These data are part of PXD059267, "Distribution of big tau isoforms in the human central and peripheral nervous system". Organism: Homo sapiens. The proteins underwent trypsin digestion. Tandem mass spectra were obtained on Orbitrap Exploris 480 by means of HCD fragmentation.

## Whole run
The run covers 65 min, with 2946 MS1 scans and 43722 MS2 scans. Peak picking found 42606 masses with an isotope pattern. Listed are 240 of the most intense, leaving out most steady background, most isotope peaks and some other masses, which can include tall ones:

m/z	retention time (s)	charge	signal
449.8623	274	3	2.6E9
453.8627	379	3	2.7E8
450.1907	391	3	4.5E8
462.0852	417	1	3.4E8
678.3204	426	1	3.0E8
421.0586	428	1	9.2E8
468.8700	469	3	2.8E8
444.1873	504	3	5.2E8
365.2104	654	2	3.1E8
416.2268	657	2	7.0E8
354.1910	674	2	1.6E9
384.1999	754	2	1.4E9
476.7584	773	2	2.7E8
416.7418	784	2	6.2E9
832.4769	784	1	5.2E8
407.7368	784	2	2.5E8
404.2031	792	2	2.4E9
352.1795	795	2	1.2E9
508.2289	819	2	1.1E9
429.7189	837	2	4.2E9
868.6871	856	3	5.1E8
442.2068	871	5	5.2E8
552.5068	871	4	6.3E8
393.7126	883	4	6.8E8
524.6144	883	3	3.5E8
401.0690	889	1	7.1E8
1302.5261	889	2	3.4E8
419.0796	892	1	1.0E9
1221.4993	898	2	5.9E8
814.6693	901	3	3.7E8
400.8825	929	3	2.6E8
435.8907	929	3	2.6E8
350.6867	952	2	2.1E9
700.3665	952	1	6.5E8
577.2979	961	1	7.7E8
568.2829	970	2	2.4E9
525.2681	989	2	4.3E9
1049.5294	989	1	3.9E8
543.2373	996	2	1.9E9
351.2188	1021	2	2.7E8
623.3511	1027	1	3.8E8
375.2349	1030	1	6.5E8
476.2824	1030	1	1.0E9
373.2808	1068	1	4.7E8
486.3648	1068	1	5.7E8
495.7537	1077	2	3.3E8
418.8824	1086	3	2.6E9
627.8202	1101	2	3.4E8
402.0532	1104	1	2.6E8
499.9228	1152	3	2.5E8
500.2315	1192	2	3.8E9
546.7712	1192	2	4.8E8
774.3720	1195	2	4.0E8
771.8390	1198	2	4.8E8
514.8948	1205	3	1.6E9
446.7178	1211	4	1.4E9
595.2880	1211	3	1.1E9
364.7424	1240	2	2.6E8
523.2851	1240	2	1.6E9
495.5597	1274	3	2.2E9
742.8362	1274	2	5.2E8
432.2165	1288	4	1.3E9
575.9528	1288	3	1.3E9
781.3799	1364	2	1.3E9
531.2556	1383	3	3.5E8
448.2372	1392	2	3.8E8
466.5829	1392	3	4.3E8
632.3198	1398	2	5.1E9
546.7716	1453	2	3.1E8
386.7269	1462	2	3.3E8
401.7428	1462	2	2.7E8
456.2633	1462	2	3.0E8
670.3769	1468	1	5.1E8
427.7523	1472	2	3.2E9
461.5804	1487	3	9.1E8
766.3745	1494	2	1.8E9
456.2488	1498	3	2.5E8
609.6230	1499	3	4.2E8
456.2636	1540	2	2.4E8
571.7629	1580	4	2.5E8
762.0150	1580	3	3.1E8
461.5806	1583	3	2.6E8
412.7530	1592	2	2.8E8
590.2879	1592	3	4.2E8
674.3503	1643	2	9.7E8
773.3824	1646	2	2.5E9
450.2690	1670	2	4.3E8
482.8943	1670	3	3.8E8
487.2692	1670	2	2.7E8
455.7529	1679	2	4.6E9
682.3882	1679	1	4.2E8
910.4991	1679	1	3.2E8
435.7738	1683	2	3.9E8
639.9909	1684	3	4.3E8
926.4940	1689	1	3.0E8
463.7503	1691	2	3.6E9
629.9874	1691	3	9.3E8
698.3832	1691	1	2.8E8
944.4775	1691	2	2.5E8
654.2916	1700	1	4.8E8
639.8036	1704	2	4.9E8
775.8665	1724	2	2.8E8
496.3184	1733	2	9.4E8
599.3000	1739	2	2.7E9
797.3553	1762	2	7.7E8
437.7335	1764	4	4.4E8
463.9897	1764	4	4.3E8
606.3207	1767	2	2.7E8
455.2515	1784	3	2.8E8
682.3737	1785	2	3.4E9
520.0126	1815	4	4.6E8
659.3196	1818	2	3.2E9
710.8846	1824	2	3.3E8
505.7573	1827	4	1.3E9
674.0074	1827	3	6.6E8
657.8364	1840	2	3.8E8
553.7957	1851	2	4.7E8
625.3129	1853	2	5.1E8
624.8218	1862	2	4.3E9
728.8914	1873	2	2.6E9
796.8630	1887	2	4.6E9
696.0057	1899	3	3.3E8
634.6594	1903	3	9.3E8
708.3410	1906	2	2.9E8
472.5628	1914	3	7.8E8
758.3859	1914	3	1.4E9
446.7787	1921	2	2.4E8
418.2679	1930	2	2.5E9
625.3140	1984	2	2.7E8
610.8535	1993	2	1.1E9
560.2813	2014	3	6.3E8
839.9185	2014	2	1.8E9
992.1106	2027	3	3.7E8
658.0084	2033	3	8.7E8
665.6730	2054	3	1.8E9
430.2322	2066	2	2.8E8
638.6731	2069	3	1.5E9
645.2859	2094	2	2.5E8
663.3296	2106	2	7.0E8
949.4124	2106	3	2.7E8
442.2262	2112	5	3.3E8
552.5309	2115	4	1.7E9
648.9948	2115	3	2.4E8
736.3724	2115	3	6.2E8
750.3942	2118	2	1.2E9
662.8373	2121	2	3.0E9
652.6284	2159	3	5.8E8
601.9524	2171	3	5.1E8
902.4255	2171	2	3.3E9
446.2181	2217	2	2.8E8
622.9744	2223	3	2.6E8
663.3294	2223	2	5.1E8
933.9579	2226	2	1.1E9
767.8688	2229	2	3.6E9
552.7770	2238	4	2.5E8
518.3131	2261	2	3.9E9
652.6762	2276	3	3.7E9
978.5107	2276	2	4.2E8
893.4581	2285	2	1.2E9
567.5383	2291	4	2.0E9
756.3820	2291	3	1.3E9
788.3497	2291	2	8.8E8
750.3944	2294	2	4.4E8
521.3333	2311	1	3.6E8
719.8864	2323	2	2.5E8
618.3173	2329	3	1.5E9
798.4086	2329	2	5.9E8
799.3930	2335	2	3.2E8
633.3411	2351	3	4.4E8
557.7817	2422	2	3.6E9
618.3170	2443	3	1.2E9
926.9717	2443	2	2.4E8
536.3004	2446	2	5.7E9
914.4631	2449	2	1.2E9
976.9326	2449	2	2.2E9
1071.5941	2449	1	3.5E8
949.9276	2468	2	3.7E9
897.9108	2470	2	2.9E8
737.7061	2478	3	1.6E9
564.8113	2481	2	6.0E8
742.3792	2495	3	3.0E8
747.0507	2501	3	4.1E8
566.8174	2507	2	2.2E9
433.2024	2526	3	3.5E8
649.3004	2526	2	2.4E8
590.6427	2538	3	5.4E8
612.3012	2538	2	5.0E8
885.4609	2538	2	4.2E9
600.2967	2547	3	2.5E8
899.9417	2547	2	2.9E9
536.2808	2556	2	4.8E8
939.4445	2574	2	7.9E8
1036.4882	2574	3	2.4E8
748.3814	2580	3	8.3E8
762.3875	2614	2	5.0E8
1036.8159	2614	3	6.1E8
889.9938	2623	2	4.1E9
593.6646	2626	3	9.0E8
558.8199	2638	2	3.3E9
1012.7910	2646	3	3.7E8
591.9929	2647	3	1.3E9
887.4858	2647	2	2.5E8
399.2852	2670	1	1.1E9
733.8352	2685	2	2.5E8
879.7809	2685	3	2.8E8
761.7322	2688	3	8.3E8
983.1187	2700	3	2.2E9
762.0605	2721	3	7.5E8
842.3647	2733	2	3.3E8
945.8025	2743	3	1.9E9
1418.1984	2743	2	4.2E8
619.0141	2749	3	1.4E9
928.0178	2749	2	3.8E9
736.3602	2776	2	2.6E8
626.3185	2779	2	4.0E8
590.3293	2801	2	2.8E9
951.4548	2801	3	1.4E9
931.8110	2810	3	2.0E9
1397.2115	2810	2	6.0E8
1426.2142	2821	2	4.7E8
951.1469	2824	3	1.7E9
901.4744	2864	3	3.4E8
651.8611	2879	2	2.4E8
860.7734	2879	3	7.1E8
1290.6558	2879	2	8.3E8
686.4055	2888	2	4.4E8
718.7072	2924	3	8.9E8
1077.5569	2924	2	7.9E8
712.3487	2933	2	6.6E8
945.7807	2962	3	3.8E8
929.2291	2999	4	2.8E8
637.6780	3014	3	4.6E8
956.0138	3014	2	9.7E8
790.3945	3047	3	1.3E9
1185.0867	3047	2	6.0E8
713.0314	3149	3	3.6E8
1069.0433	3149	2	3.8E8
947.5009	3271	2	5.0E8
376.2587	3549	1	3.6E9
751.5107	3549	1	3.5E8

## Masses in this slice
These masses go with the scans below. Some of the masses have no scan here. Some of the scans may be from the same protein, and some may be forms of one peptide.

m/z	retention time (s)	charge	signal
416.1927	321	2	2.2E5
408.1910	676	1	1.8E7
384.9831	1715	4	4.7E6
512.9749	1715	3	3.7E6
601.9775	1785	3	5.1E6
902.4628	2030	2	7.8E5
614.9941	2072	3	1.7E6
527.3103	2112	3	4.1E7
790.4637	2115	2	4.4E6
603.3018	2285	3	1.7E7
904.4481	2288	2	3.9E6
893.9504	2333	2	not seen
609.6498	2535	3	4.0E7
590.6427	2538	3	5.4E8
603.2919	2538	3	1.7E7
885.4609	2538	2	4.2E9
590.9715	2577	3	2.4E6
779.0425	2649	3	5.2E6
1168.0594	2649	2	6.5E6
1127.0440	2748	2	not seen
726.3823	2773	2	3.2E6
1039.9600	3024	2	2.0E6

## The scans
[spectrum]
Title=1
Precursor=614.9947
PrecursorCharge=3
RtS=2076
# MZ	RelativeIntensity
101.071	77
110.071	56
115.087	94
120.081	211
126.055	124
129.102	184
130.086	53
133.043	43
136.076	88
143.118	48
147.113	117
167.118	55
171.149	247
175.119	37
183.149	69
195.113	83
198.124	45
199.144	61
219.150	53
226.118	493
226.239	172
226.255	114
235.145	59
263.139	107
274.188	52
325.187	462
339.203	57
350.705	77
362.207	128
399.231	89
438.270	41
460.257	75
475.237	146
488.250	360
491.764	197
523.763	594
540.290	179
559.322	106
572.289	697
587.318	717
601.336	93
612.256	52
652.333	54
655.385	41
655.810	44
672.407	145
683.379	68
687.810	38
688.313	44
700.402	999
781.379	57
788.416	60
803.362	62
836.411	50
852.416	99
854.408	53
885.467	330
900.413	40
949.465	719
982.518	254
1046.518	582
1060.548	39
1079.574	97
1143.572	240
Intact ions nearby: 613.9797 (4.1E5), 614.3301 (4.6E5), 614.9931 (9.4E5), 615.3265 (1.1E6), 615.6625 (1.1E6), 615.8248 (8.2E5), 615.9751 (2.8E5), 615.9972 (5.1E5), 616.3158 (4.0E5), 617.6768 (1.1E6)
Matched peaks:
- 101.071: Imm-Q
- 129.102: y1-H2O
- 130.086: y1-NH3
- 136.076: Imm-Y
- 147.113: y1
- 167.118: internal PP-CO
- 195.113: internal PP
- 198.124: a2
- 226.118: b2
- 235.145: internal VY-CO
- 263.139: internal VY
- 325.187: b3
- 362.207: internal VYV
- 460.257: a4
- 475.237: y8++
- 488.250: b4
- 491.764: y9-CH4SO++
- 523.763: y9++
- 540.290: y10-CH4SO++
- 559.322: a5
- 572.289: y10++
- 587.318: b5
- 652.333: y5
- 672.407: a6
- 683.379: b6-NH3
- 700.402: b6
- 781.379: y6
- 788.416: y7-CH4SO
- 852.416: y7
- 885.467: y8-CH4SO
- 949.465: y8
- 982.518: y9-CH4SO
- 1046.518: y9
- 1079.574: y10-CH4SO
- 1143.572: y10
Peptide call: PQVYVLPPPAEEM[+15.9949]TKK
Assignment confidence: very strong, 99%
Other contenders: -

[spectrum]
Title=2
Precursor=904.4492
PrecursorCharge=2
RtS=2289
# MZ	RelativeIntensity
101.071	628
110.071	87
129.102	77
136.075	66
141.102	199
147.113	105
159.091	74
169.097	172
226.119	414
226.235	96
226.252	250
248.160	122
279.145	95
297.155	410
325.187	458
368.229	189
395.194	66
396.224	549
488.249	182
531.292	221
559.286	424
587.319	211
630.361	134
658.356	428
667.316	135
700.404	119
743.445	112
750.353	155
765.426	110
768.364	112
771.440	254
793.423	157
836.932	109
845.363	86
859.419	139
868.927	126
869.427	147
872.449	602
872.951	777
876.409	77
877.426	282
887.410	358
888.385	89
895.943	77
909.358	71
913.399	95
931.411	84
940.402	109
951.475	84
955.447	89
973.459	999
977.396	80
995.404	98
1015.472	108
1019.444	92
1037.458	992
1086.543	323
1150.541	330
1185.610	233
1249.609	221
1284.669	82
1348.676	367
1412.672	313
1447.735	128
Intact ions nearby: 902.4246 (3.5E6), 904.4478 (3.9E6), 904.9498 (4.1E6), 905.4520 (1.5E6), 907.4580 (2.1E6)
Matched peaks:
- 101.071: Imm-Q
- 129.102: y1-H2O
- 136.075: Imm-Y
- 141.102: a2
- 147.113: y1
- 169.097: b2
- 248.160: y2
- 279.145: b3-H2O
- 297.155: b3
- 325.187: internal PQV
- 368.229: a4
- 395.194: y3
- 396.224: b4
- 488.249: internal PQVY
- 531.292: a5
- 559.286: b5
- 587.319: internal PQVYV
- 630.361: a6
- 658.356: b6
- 700.404: internal PQVYVL
- 743.445: a7
- 771.440: b7
- 836.932: y15-CH4SO++
- 868.927: y15++
- 869.427: y15++ iso1
- 872.449: precursor-CH4SO++
- 872.951: precursor-CH4SO++ iso1
- 876.409: y8-CH4SO
- 895.943: precursor-NH3++
- 940.402: y8
- 973.459: y9-CH4SO
- 1019.444: y9-H2O
- 1037.458: y9
- 1086.543: y10-CH4SO
- 1150.541: y10
- 1185.610: y11-CH4SO
- 1249.609: y11
- 1284.669: b12
- 1348.676: y12-CH4SO
- 1412.672: y12
- 1447.735: y13-CH4SO
Peptide call: APQVYVLPPPAEEM[+15.9949]TK with a sodium ion in place of a proton (+21.982 Da); the site is not settled
Assignment confidence: strong, 85%
Other contenders: -

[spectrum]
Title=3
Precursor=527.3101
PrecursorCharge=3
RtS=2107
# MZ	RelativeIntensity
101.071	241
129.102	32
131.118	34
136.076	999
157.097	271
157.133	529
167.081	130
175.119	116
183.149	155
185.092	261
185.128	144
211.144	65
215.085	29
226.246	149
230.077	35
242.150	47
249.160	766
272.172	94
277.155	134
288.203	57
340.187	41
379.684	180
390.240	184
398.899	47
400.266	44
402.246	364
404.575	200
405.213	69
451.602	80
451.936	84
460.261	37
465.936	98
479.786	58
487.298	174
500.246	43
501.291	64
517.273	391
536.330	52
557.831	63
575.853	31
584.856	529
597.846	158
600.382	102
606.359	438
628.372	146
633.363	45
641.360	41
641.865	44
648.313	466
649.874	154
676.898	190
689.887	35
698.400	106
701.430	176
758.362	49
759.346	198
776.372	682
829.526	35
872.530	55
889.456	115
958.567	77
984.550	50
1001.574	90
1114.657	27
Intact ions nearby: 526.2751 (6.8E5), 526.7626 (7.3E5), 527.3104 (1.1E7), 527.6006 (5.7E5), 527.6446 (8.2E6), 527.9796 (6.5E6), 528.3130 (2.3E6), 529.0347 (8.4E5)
Matched peaks:
- 157.133: a2
- 175.119: y1
- 185.128: b2
- 272.172: y2
- 340.187: internal PIE
- 400.266: y3
- 465.936: y12+++
- 487.298: y4
- 501.291: y8++
- 557.831: y9++
- 597.846: y10-NH3++
- 600.382: y5
- 606.359: y10++
- 641.360: y11-NH3++
- 641.865: y11-NH3++ iso1
- 649.874: y11++
- 689.887: y12-NH3++
- 698.400: y12++
- 701.430: y6
- 872.530: y7
- 984.550: y8-NH3
- 1001.574: y8
- 1114.657: y9
Peptide call: ALPSPIEK[+43.0058]TISKPR
Assignment confidence: strong, 90%
Other contenders: -

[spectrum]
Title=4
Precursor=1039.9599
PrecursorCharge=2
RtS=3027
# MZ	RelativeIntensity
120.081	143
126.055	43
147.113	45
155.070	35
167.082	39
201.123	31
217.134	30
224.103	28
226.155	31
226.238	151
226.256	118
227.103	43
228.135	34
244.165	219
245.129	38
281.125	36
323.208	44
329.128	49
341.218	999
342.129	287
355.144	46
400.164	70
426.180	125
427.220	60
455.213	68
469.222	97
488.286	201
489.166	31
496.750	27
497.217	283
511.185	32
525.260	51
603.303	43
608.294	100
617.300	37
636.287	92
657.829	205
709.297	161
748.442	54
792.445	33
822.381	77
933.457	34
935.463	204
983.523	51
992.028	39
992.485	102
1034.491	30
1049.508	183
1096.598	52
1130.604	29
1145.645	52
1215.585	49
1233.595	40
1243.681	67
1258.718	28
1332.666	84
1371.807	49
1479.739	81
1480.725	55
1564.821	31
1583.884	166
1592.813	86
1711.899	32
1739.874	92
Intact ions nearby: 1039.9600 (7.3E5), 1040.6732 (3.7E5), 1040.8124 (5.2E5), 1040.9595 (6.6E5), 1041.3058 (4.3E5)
Matched peaks:
- 120.081: Imm-F
- 228.135: b2
- 636.287: y5
- 933.457: b8
- 1034.491: b9
Peptide call: QVTLTC[+57.0215]MVTDFM[+15.9949]PEDIY
Assignment confidence: weak, 45%
Other contenders: -

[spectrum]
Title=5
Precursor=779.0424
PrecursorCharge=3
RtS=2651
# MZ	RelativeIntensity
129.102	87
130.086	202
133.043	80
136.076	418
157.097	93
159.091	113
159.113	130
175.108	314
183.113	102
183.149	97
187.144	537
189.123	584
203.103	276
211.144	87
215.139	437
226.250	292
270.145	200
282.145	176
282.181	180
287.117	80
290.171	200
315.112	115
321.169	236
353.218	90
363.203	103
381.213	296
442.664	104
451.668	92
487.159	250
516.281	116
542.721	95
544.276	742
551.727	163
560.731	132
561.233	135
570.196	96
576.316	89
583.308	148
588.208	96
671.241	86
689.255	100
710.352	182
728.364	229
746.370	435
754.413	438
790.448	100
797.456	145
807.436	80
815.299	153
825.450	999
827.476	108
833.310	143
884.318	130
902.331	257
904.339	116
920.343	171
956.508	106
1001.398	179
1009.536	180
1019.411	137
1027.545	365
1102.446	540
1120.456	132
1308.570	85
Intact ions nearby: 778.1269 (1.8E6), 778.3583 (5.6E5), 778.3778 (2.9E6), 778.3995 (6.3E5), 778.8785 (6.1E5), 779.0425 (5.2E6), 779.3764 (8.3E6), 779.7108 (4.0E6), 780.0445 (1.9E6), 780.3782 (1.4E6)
Matched peaks:
- 133.043: Imm-C(cam)
- 136.076: Imm-Y
- 175.108: a2
- 189.123: y2
- 203.103: b2
- 282.145: b3-H2O
- 282.181: internal PLA
- 290.171: y3
- 315.112: internal PGC[+57.0215]
- 381.213: internal PPSV
- 487.159: internal PGC[+57.0215]GD
- 544.276: internal PPSVY
- 583.308: b6
- 588.208: internal PGC[+57.0215]GDT
- 728.364: b7-H2O
- 746.370: b7
- 956.508: b9
- 1009.536: b10-H2O
- 1027.545: b10
- 1308.570: y14
Peptide call: TTPPSVYPLAPGC[+57.0215]GDTTGSSVTLG
Assignment confidence: strong, 90%
Other contenders: -

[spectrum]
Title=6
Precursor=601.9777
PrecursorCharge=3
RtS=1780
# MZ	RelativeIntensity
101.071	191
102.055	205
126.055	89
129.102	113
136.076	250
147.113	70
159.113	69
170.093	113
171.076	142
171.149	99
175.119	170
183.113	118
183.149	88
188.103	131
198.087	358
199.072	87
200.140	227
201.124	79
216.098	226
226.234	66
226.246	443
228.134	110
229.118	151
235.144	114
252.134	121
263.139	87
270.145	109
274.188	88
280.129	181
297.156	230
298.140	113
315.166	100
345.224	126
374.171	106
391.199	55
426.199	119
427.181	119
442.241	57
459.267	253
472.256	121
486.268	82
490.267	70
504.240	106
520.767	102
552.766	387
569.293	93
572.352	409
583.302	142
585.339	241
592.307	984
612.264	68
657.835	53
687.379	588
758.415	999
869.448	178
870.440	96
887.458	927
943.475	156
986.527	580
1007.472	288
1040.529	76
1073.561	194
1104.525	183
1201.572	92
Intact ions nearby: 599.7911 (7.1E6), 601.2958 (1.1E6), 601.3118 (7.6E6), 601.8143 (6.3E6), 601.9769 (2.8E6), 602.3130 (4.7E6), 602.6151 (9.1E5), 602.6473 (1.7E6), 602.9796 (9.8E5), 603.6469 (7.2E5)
Matched peaks:
- 101.071: a1
- 102.055: Imm-E
- 129.102: y1-H2O
- 136.076: Imm-Y
- 147.113: y1
- 200.140: a2
- 228.134: b2
- 374.171: b3-NH3
- 391.199: b3
- 472.256: b4-H2O
- 490.267: b4
- 504.240: y8++
- 520.767: y9-CH4SO++
- 552.766: y9++
- 585.339: b5-H2O
- 657.835: y11++
- 943.475: y8-CH4SO
- 1007.472: y8
- 1040.529: y9-CH4SO
- 1104.525: y9
- 1201.572: y10
Peptide call: QVYVLPPPEEEM[+15.9949]TKK
Assignment confidence: strong, 90%
Other contenders: QVYVLPPP[+15.9949]EEEMTKK, very weak, 10%
These differ only in where the modification sits.

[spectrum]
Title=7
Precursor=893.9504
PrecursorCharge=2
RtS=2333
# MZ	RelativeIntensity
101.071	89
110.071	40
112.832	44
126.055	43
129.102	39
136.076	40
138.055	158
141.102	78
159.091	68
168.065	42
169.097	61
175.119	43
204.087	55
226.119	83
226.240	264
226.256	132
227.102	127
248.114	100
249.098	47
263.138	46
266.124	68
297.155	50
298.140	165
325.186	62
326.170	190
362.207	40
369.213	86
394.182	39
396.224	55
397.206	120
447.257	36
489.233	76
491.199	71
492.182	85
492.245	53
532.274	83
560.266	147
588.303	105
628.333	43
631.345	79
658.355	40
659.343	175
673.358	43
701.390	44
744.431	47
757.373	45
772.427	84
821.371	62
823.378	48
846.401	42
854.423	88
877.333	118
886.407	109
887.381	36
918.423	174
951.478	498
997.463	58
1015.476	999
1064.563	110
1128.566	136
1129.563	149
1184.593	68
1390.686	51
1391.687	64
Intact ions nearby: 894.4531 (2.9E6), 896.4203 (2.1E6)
Matched peaks:
- 129.102: y1-H2O
- 136.076: Imm-Y
- 141.102: a2
- 169.097: b2
- 298.140: b3
- 326.170: internal PQ[+0.9840]V
- 362.207: internal VYV
- 369.213: a4
- 397.206: b4
- 489.233: internal PQ[+0.9840]VY
- 492.245: internal PPPAE
- 532.274: a5
- 560.266: b5
- 588.303: internal PQ[+0.9840]VYV
- 631.345: a6
- 659.343: b6
- 701.390: internal PQ[+0.9840]VYVL
- 744.431: a7
- 757.373: y7-CH4SO
- 772.427: b7
- 821.371: y7
- 854.423: y8-CH4SO
- 918.423: y8
- 951.478: y9-CH4SO
- 997.463: y9-H2O
- 1015.476: y9
- 1064.563: y10-CH4SO
- 1128.566: y10
- 1129.563: y10 iso1
- 1390.686: y12
- 1391.687: y12 iso1
Peptide call: APQ[+0.9840]VYVLPPPAEEM[+15.9949]TK
Assignment confidence: strong, 85%
Other contenders: APQ[+0.9840]VYVLPPP[+15.9949]AEEMTK, very weak, 15%
These differ only in where the modification sits.

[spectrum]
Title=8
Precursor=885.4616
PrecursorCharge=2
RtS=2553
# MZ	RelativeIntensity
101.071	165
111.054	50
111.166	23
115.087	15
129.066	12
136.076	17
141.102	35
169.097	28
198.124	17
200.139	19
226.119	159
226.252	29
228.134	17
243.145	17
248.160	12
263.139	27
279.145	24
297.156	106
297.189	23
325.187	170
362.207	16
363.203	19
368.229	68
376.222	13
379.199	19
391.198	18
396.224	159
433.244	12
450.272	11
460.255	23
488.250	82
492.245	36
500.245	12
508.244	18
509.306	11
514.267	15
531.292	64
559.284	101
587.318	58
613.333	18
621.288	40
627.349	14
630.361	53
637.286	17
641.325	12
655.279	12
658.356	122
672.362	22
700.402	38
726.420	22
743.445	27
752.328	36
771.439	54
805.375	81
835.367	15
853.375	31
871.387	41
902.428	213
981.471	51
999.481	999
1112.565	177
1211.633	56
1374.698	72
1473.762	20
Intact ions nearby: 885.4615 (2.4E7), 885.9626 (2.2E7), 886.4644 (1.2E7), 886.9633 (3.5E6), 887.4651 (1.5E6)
Relative to scan 2, the neutral mass is about 37.98 Da lighter. Shared peaks include scan 2's b2, b3, b4, b5, b6, b7 and y2. Shifted by that mass: scan 2's y8 to 902.428, y9 to 999.481, y10 to 1112.565, y11 to 1211.633, y12 to 1374.698.
Matched peaks:
- 101.071: Imm-Q
- 136.076: Imm-Y
- 141.102: a2
- 169.097: b2
- 198.124: internal PQ-CO
- 200.139: internal QV-CO
- 226.119: internal PQ
- 228.134: internal QV
- 248.160: y2
- 263.139: internal VY
- 279.145: b3-H2O
- 297.156: b3
- 325.187: internal PQV
- 362.207: internal VYV
- 363.203: internal PPPA
- 368.229: a4
- 376.222: internal YVL
- 379.199: y3
- 391.198: internal QVY
- 396.224: b4
- 488.250: internal PQVY
- 492.245: internal PPPAE
- 500.245: y9++
- 508.244: y4
- 531.292: a5
- 559.284: b5
- 587.318: internal PQVYV
- 621.288: internal PPPAEE
- 630.361: a6
- 637.286: y5
- 641.325: b6-NH3
- 655.279: internal PPAEEM
- 658.356: b6
- 700.402: internal PQVYVL
- 743.445: a7
- 771.439: b7
- 805.375: y7
- 902.428: y8
- 981.471: y9-H2O
- 999.481: y9
- 1112.565: y10
- 1211.633: y11
- 1374.698: y12
- 1473.762: y13
Peptide call: APQVYVLPPPAEEMTK
Assignment confidence: very strong, 99%
Other contenders: -

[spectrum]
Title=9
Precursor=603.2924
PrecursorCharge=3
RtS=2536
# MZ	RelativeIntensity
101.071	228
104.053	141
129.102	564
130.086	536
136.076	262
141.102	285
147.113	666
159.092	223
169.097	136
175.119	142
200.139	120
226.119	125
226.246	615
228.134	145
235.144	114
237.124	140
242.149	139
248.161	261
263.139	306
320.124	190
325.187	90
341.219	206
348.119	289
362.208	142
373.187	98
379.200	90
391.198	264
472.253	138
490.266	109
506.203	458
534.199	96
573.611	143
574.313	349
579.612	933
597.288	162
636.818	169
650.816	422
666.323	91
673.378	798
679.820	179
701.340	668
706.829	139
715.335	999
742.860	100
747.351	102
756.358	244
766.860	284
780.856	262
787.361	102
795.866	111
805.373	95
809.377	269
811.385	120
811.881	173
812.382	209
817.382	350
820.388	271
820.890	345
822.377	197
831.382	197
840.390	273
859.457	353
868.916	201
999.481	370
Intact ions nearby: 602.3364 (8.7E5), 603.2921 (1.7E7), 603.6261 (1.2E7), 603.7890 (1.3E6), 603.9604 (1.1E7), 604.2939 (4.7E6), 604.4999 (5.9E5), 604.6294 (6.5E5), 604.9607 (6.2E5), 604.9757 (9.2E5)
Matched peaks: none
Peptide call: not identified

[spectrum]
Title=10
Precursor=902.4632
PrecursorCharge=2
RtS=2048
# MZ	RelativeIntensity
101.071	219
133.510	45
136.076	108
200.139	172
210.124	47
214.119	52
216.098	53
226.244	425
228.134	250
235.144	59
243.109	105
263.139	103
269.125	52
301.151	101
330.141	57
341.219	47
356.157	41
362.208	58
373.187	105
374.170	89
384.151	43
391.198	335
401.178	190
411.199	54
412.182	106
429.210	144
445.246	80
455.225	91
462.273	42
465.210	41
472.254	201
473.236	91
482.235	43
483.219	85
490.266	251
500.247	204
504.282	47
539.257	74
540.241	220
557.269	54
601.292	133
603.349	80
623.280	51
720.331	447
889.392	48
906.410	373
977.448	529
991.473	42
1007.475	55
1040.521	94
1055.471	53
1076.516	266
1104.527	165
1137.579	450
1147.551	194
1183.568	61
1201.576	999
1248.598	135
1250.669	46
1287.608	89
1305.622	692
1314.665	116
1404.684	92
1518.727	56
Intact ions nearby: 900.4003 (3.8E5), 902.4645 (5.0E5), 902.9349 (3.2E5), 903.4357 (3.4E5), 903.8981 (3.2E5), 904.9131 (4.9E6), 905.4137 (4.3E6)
Same neutral mass as scan 6, in a different charge state, but 4 min later. Shared peaks include scan 6's b2, b3, b4, y8, y9 and y10.
Matched peaks:
- 101.071: a1
- 136.076: Imm-Y
- 200.139: a2
- 210.124: b2-H2O
- 228.134: b2
- 362.208: internal VYV
- 373.187: b3-H2O
- 374.170: b3-NH3
- 391.198: b3
- 462.273: a4
- 472.254: b4-H2O
- 473.236: b4-NH3
- 490.266: b4
- 601.292: y10++
- 603.349: b5
- 1007.475: y8
- 1040.521: y9-CH4SO
- 1104.527: y9
- 1137.579: y10-CH4SO
- 1183.568: y10-H2O
- 1201.576: y10
- 1250.669: y11-CH4SO
- 1314.665: y11
Peptide call: QVYVLPPPEEEM[+15.9949]TKK
Assignment confidence: moderate, 65%
Other contenders: QVYVLPPP[+15.9949]EEEMTKK, very weak, 10%; QVYVLPP[+15.9949]PEEEMTKK, very weak, 10%
These differ only in where the modification sits.

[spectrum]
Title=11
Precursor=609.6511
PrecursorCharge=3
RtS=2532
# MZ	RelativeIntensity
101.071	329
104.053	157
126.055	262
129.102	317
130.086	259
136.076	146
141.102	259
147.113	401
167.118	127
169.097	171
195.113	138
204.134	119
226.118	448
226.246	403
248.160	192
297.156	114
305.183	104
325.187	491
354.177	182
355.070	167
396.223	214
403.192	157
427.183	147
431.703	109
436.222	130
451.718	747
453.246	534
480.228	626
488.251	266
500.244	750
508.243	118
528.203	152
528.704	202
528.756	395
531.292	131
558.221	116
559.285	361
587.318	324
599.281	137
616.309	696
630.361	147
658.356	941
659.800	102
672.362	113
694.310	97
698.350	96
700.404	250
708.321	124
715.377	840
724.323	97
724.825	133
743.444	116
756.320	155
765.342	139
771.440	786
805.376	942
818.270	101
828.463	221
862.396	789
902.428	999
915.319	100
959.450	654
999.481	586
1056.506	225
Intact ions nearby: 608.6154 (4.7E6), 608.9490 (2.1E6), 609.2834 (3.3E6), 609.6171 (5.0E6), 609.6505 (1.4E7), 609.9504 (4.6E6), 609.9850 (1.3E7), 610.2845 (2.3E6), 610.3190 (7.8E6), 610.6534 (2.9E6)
Relative to scan 8, this peptide measures about 57.02 Da heavier. The peaks in common include that scan's y2, y4, y7, y8, y9 and y9++. Moved by the same mass: scan 8's b2 to 226.118, b3 to 354.177, b4 to 453.246, b5 to 616.309, b6 to 715.377.
Matched peaks:
- 101.071: a1
- 104.053: Imm-M
- 129.102: y1-H2O
- 130.086: y1-NH3
- 136.076: Imm-Y
- 141.102: internal PA-CO
- 147.113: y1
- 167.118: internal PP-CO
- 169.097: internal PA
- 195.113: internal PP
- 226.118: b2
- 248.160: y2
- 325.187: internal PQV
- 354.177: b3
- 403.192: y7++
- 427.183: internal PAEE
- 436.222: b4-NH3
- 451.718: y8++
- 453.246: b4
- 488.251: internal PQVY
- 500.244: y9++
- 508.243: y4
- 558.221: internal PAEEM
- 587.318: internal PQVYV
- 599.281: b5-NH3
- 616.309: b5
- 698.350: b6-NH3
- 700.404: internal PQVYVL
- 708.321: y6
- 715.377: b6
- 805.376: y7
- 828.463: b7
- 902.428: y8
- 999.481: y9
Peptide call: [+57.0215]-APQVYVLPPPAEEMTK
Assignment confidence: weak, 60%
Other contenders: -

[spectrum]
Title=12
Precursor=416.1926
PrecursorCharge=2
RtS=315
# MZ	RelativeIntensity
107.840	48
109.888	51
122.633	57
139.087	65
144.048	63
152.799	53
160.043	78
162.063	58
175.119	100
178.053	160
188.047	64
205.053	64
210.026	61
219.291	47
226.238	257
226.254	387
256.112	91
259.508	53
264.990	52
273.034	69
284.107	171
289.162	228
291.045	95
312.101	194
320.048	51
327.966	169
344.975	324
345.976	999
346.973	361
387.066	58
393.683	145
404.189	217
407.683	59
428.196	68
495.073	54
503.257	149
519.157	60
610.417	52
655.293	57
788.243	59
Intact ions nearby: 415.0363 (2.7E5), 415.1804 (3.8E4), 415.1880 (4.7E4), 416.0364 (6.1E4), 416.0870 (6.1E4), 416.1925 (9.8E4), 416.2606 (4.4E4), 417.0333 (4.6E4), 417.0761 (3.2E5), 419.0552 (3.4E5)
Matched peaks: none
Peptide call: none found

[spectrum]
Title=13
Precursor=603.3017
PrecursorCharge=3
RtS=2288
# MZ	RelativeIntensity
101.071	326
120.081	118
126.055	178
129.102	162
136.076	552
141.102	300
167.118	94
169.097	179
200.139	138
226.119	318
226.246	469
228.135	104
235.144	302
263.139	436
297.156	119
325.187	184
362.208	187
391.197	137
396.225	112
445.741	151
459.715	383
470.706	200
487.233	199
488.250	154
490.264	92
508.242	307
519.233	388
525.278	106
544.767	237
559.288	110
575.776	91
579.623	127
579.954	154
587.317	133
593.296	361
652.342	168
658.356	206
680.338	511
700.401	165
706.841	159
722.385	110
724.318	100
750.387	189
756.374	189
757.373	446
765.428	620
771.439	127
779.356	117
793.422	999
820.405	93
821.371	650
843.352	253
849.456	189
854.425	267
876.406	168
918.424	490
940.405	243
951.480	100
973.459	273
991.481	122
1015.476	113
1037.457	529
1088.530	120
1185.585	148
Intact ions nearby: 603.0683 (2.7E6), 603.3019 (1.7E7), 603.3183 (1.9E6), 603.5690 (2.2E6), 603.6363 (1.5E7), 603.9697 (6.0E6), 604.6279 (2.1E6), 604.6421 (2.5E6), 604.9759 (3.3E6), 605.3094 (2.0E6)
The same neutral mass as scan 2, at another charge and at about the same time. A modification may sit on another residue here, which would move the fragments between the two sites. Recurring here: scan 2's b2, b3, b4, b5, b6, b7, y8 and y9.
Matched peaks:
- 101.071: Imm-Q
- 129.102: y1-H2O
- 136.076: Imm-Y
- 141.102: a2
- 169.097: b2
- 297.156: b3
- 325.187: internal PQV
- 362.208: internal VYV
- 391.197: internal QVY
- 396.225: b4
- 470.706: y8++
- 488.250: internal PQVY
- 490.264: internal QVYV
- 508.242: y4
- 519.233: y9++
- 559.288: b5
- 575.776: y10++
- 579.623: y15+++
- 579.954: y15+++ iso1
- 587.317: internal PQVYV
- 658.356: b6
- 700.401: internal PQVYVL
- 706.841: y12++
- 756.374: y13++
- 771.439: b7
- 820.405: y14++
- 843.352: y7
- 940.405: y8
- 1037.457: y9
Peptide call: APQVYVLPPP[+15.9949]AEEMTK, carrying a sodium ion in place of a proton (+21.982 Da) at an undetermined site
Assignment confidence: moderate, 70%
Other contenders: APQVYVLPPPAEEM[+15.9949]TK with a sodium ion in place of a proton (+21.982 Da); the site is not settled, very weak, 15%
These differ only in where the modification sits.

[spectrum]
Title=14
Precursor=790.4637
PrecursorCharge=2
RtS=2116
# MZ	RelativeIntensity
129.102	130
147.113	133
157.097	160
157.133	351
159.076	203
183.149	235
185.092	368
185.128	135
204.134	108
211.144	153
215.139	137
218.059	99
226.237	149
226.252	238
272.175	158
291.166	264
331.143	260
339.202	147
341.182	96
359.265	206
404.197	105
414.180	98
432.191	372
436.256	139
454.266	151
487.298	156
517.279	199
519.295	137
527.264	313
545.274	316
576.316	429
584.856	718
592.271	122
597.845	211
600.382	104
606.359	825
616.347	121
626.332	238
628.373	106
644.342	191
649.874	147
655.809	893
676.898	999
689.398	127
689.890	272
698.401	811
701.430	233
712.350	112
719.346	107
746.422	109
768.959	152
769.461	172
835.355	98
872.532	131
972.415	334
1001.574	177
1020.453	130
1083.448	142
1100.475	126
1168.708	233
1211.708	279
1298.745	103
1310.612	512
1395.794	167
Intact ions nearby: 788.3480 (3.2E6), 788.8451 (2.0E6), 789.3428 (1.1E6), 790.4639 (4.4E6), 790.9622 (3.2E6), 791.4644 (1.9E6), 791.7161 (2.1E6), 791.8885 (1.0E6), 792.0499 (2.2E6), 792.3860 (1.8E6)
The same neutral mass as scan 3, in a different charge state and at about the same time. Shared peaks include scan 3's y4, y5, y6, y7, y8, y10++, y11++ and y12++.
Matched peaks:
- 157.133: a2
- 185.128: b2
- 272.175: y2
- 487.298: y4
- 597.845: y10-NH3++
- 600.382: y5
- 606.359: y10++
- 649.874: y11++
- 689.398: y12-H2O++
- 689.890: y12-NH3++
- 698.401: y12++
- 701.430: y6
- 872.532: y7
- 1001.574: y8
- 1211.708: y10
- 1298.745: y11
- 1395.794: y12
Peptide call: ALPSPIEK[+43.0058]TISKPR
Assignment confidence: strong, 90%
Other contenders: -

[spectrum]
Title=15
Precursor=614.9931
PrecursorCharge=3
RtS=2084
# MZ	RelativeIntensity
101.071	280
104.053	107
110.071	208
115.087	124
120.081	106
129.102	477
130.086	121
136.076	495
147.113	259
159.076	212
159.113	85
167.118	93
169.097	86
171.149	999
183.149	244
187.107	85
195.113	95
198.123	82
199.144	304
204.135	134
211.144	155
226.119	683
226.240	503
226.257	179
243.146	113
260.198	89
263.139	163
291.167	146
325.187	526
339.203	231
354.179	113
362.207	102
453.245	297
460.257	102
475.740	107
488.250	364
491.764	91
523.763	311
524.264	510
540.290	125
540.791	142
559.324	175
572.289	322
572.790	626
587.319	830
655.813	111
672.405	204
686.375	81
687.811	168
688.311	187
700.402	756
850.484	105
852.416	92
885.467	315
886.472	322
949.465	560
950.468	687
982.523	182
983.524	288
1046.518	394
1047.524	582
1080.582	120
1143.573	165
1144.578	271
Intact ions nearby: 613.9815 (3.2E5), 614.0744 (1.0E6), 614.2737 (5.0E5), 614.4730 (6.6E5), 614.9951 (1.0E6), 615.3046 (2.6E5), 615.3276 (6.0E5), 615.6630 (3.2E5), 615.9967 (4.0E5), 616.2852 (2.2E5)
The same precursor as scan 1 and at about the same time. The peaks in common include scan 1's b6, y1, y7, y8, y9, y9++, y10 and y10++.
Matched peaks:
- 101.071: Imm-Q
- 104.053: Imm-M
- 129.102: y1-H2O
- 130.086: y1-NH3
- 136.076: Imm-Y
- 147.113: y1
- 198.123: a2
- 226.119: b2
- 325.187: b3
- 362.207: internal VYV
- 460.257: a4
- 488.250: b4
- 491.764: y9-CH4SO++
- 523.763: y9++
- 540.290: y10-CH4SO++
- 540.791: y10-CH4SO++ iso1
- 559.324: a5
- 572.289: y10++
- 587.319: b5
- 672.405: a6
- 700.402: b6
- 852.416: y7
- 885.467: y8-CH4SO
- 886.472: y8-CH4SO iso1
- 949.465: y8
- 982.523: y9-CH4SO
- 1046.518: y9
- 1143.573: y10
Peptide call: PQVYVLPPPAEEM[+15.9949]TKK
Assignment confidence: strong, 95%
Other contenders: -

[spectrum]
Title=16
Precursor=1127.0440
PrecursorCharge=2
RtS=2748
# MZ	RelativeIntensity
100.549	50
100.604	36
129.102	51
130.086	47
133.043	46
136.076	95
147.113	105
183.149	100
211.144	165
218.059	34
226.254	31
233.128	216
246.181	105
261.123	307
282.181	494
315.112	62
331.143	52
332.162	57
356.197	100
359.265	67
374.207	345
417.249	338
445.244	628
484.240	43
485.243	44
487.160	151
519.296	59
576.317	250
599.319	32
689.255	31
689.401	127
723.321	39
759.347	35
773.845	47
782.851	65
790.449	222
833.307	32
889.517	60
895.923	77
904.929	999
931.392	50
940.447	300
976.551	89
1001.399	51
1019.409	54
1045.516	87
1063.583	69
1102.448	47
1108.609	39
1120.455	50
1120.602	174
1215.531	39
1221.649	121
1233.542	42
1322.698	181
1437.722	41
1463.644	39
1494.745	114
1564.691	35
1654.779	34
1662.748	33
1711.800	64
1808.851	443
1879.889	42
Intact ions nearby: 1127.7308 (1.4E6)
Matched peaks:
- 129.102: y1-H2O
- 130.086: y1-NH3
- 133.043: Imm-C(cam)
- 136.076: Imm-Y
- 147.113: y1
- 183.149: internal PL-CO
- 211.144: internal PL
- 218.059: internal GC[+57.0215]
- 233.128: a2
- 246.181: y2
- 261.123: b2
- 282.181: internal PLA
- 315.112: internal PGC[+57.0215]
- 331.143: internal LGC[+57.0215]
- 356.197: b3-H2O
- 359.265: y3
- 374.207: b3
- 417.249: a4
- 445.244: b4
- 487.160: internal PGC[+57.0215]GD
- 519.296: y4
- 576.317: y5
- 599.319: b6
- 689.401: y6
- 759.347: b7
- 790.449: y7
- 889.517: y8
- 895.923: y18-H2O++
- 904.929: y18++
- 931.392: b9
- 940.447: y19++
- 976.551: y9
- 1045.516: y21++
- 1063.583: y10
- 1120.602: y11
- 1221.649: y12
- 1322.698: y13
- 1437.722: y14
- 1463.644: b15
- 1494.745: y15
- 1564.691: b16
- 1654.779: y16
- 1711.800: y17
- 1808.851: y18
- 1879.889: y19
Peptide call: YPLAPGC[+57.0215]GDTTGSSVTLGC[+57.0215]LVK
Assignment confidence: very strong, 99%
Other contenders: -

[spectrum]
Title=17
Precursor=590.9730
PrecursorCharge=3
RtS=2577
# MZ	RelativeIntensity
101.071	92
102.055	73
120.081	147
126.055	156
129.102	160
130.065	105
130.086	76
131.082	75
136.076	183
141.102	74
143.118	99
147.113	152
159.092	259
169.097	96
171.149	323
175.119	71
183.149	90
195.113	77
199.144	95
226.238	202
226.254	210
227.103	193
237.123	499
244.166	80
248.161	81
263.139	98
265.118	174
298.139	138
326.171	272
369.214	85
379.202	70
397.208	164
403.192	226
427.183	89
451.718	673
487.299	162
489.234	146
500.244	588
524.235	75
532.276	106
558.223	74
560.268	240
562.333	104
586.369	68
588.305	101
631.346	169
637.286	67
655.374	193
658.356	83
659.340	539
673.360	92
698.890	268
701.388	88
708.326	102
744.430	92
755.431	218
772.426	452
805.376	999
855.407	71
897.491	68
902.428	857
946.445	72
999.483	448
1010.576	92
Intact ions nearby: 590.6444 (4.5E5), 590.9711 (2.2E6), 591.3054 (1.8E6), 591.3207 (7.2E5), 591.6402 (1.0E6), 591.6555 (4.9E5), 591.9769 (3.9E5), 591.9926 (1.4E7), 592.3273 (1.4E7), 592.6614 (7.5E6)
Against scan 8, this peptide measures about 0.99 Da heavier. The peaks in common include scan 8's b2, y2, y3, y5, y7, y8, y9 and y9++. Moved by the same mass: scan 8's b3 to 298.139, b4 to 397.208, b5 to 560.268, b6 to 659.340, b7 to 772.426.
Matched peaks:
- 102.055: Imm-E
- 129.102: y1-H2O
- 130.086: y1-NH3
- 136.076: Imm-Y
- 141.102: a2
- 147.113: y1
- 169.097: b2
- 195.113: internal PP
- 227.103: internal PQ[+0.9840]
- 248.161: y2
- 263.139: internal VY
- 298.139: b3
- 326.171: internal PQ[+0.9840]V
- 369.214: a4
- 379.202: y3
- 397.208: b4
- 403.192: y7++
- 427.183: internal PAEE
- 451.718: y8++
- 489.234: internal PQ[+0.9840]VY
- 500.244: y9++
- 524.235: internal PPAEE
- 532.276: a5
- 558.223: internal PAEEM
- 560.268: b5
- 588.305: internal PQ[+0.9840]VYV
- 631.346: a6
- 637.286: y5
- 659.340: b6
- 701.388: internal PQ[+0.9840]VYVL
- 708.326: y6
- 744.430: a7
- 772.426: b7
- 805.376: y7
- 902.428: y8
- 999.483: y9
Peptide call: APQ[+0.9840]VYVLPPPAEEMTK
Assignment confidence: very strong, 98%
Other contenders: -

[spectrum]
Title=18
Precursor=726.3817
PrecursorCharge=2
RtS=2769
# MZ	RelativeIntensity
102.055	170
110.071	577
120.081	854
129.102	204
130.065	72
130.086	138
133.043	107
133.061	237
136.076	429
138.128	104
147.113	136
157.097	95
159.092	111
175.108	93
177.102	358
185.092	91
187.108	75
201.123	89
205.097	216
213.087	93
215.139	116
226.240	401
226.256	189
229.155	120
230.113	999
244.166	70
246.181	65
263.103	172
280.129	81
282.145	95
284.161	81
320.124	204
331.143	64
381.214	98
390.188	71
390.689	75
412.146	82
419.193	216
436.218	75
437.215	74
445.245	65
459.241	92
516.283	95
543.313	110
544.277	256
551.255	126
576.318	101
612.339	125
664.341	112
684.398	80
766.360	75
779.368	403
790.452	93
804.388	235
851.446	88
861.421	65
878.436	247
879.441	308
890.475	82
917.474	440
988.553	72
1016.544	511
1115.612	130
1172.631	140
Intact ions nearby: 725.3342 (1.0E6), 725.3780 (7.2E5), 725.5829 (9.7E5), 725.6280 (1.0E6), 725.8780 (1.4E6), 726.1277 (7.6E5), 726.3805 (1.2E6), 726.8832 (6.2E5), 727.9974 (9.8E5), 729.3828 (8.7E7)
Matched peaks:
- 120.081: Imm-F
- 133.043: Imm-C(cam)
- 133.061: y1
- 263.103: y2-NH3
- 280.129: y2
- 320.124: y3-NH3
- 419.193: y4-NH3
- 436.218: y4
- 459.241: b8++
- 543.313: b5
- 804.388: b7
- 917.474: b8
- 988.553: a9
- 1016.544: b9
- 1115.612: b10
- 1172.631: b11
Peptide call: KDVSLTC[+57.0215]LVVGFN
Assignment confidence: very strong, 99%
Other contenders: -

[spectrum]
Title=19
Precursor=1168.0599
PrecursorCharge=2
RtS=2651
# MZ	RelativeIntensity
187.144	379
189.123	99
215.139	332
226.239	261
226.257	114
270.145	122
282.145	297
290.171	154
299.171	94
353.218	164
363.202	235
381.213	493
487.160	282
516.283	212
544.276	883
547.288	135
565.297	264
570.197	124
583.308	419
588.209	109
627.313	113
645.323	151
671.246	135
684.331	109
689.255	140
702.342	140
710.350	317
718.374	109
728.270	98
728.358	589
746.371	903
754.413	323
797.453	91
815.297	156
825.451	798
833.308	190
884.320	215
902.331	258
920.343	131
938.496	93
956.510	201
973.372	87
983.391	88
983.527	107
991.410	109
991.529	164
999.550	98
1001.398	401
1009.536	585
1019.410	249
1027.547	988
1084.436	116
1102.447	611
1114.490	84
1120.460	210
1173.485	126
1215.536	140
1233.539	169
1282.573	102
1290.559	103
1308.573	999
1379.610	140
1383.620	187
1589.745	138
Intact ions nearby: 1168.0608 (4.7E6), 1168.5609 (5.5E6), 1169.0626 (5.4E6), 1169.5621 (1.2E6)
The same neutral mass as scan 5, at another charge and at about the same time. Recurring here: that scan's b6, b7, b9, b10, y2, y3 and y14.
Matched peaks:
- 189.123: y2
- 282.145: b3-H2O
- 290.171: y3
- 381.213: internal PPSV
- 487.160: internal PGC[+57.0215]GD
- 544.276: internal PPSVY
- 565.297: b6-H2O
- 583.308: b6
- 588.209: internal PGC[+57.0215]GDT
- 718.374: a7
- 728.358: b7-H2O
- 746.371: b7
- 938.496: b9-H2O
- 956.510: b9
- 999.550: a10
- 1009.536: b10-H2O
- 1027.547: b10
- 1290.559: y14-H2O
- 1308.573: y14
- 1379.610: y15
- 1589.745: y17
Peptide call: TTPPSVYPLAPGC[+57.0215]GDTTGSSVTLG
Assignment confidence: strong, 90%
Other contenders: -

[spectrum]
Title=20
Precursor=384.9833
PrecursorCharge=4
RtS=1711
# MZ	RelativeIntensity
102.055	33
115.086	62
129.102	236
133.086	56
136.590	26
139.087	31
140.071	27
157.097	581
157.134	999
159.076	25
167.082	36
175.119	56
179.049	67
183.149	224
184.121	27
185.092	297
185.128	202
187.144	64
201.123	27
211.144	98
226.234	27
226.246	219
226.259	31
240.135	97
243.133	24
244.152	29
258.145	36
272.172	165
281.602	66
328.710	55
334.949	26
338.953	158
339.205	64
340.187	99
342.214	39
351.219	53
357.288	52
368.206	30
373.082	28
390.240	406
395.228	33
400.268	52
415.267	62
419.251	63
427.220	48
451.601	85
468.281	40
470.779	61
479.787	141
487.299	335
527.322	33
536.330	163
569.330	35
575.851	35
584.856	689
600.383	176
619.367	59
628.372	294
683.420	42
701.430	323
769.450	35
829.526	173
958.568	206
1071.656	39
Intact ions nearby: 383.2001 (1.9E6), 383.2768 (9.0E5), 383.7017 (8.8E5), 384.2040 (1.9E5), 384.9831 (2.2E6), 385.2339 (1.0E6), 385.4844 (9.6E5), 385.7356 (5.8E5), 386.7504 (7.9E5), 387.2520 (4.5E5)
Compared with scan 3, this peptide measures about 43.00 Da lighter. The peaks in common include that scan's b2, y1, y2, y3, y4, y5 and y6. Shifted by that mass, divided by the ion's charge: that scan's y7 to 829.526, y8 to 958.568, y8++ to 479.787, y9 to 1071.656, y9++ to 536.330.
Matched peaks:
- 102.055: Imm-E
- 136.590: y2++
- 157.097: internal PS-CO
- 157.134: a2
- 167.082: internal PS-H2O
- 175.119: y1
- 183.149: internal LP-CO
- 185.092: internal PS
- 185.128: b2
- 201.123: internal IS
- 211.144: internal LP
- 240.135: internal EK-H2O
- 243.133: internal IE
- 244.152: y4++
- 258.145: internal EK
- 272.172: y2
- 338.953: y12++++
- 339.205: y12++++ iso1
- 340.187: internal PIE
- 342.214: y6-H2O++
- 351.219: y6++
- 390.240: y10+++
- 395.228: internal LPSP
- 400.268: y3
- 415.267: y7++
- 419.251: y11+++
- 427.220: internal SPIE
- 451.601: y12+++
- 468.281: internal PIEK
- 470.779: y8-H2O++
- 479.787: y8++
- 487.299: y4
- 527.322: y9-H2O++
- 536.330: y9++
- 569.330: b11++
- 575.851: y10-H2O++
- 584.856: y10++
- 600.383: y5
- 619.367: y11-H2O++
- 628.372: y11++
- 683.420: y6-H2O
- 701.430: y6
- 829.526: y7
- 958.568: y8
- 1071.656: y9
Peptide call: ALPSPIEKTISKPR
Assignment confidence: very strong, 99%
Other contenders: -

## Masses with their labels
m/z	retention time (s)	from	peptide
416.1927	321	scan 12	unknown
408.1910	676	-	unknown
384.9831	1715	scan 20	ALPSPIEKTISKPR
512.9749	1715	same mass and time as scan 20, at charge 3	ALPSPIEKTISKPR
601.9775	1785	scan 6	QVYVLPPPEEEM[+15.9949]TKK (site uncertain)
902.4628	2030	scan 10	QVYVLPPPEEEM[+15.9949]TKK (site uncertain)
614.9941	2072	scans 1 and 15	PQVYVLPPPAEEM[+15.9949]TKK
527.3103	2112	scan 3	ALPSPIEK[+43.0058]TISKPR
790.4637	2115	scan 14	ALPSPIEK[+43.0058]TISKPR
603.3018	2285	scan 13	APQVYVLPPP[+15.9949]AEEMTK and a sodium ion in place of a proton (+21.982 Da), position not fixed by the fragments (site uncertain)
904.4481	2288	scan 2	APQVYVLPPPAEEM[+15.9949]TK with a sodium ion in place of a proton (+21.982 Da); the site is not settled
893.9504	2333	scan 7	APQ[+0.9840]VYVLPPPAEEM[+15.9949]TK (site uncertain)
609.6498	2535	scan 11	[+57.0215]-APQVYVLPPPAEEMTK (uncertain)
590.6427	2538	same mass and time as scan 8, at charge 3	APQVYVLPPPAEEMTK
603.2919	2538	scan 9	unknown
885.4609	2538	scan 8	APQVYVLPPPAEEMTK
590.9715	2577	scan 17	APQ[+0.9840]VYVLPPPAEEMTK
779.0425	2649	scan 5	TTPPSVYPLAPGC[+57.0215]GDTTGSSVTLG
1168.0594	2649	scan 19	TTPPSVYPLAPGC[+57.0215]GDTTGSSVTLG
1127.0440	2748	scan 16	YPLAPGC[+57.0215]GDTTGSSVTLGC[+57.0215]LVK
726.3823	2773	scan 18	KDVSLTC[+57.0215]LVVGFN
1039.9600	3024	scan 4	QVTLTC[+57.0215]MVTDFM[+15.9949]PEDIY (only a guess)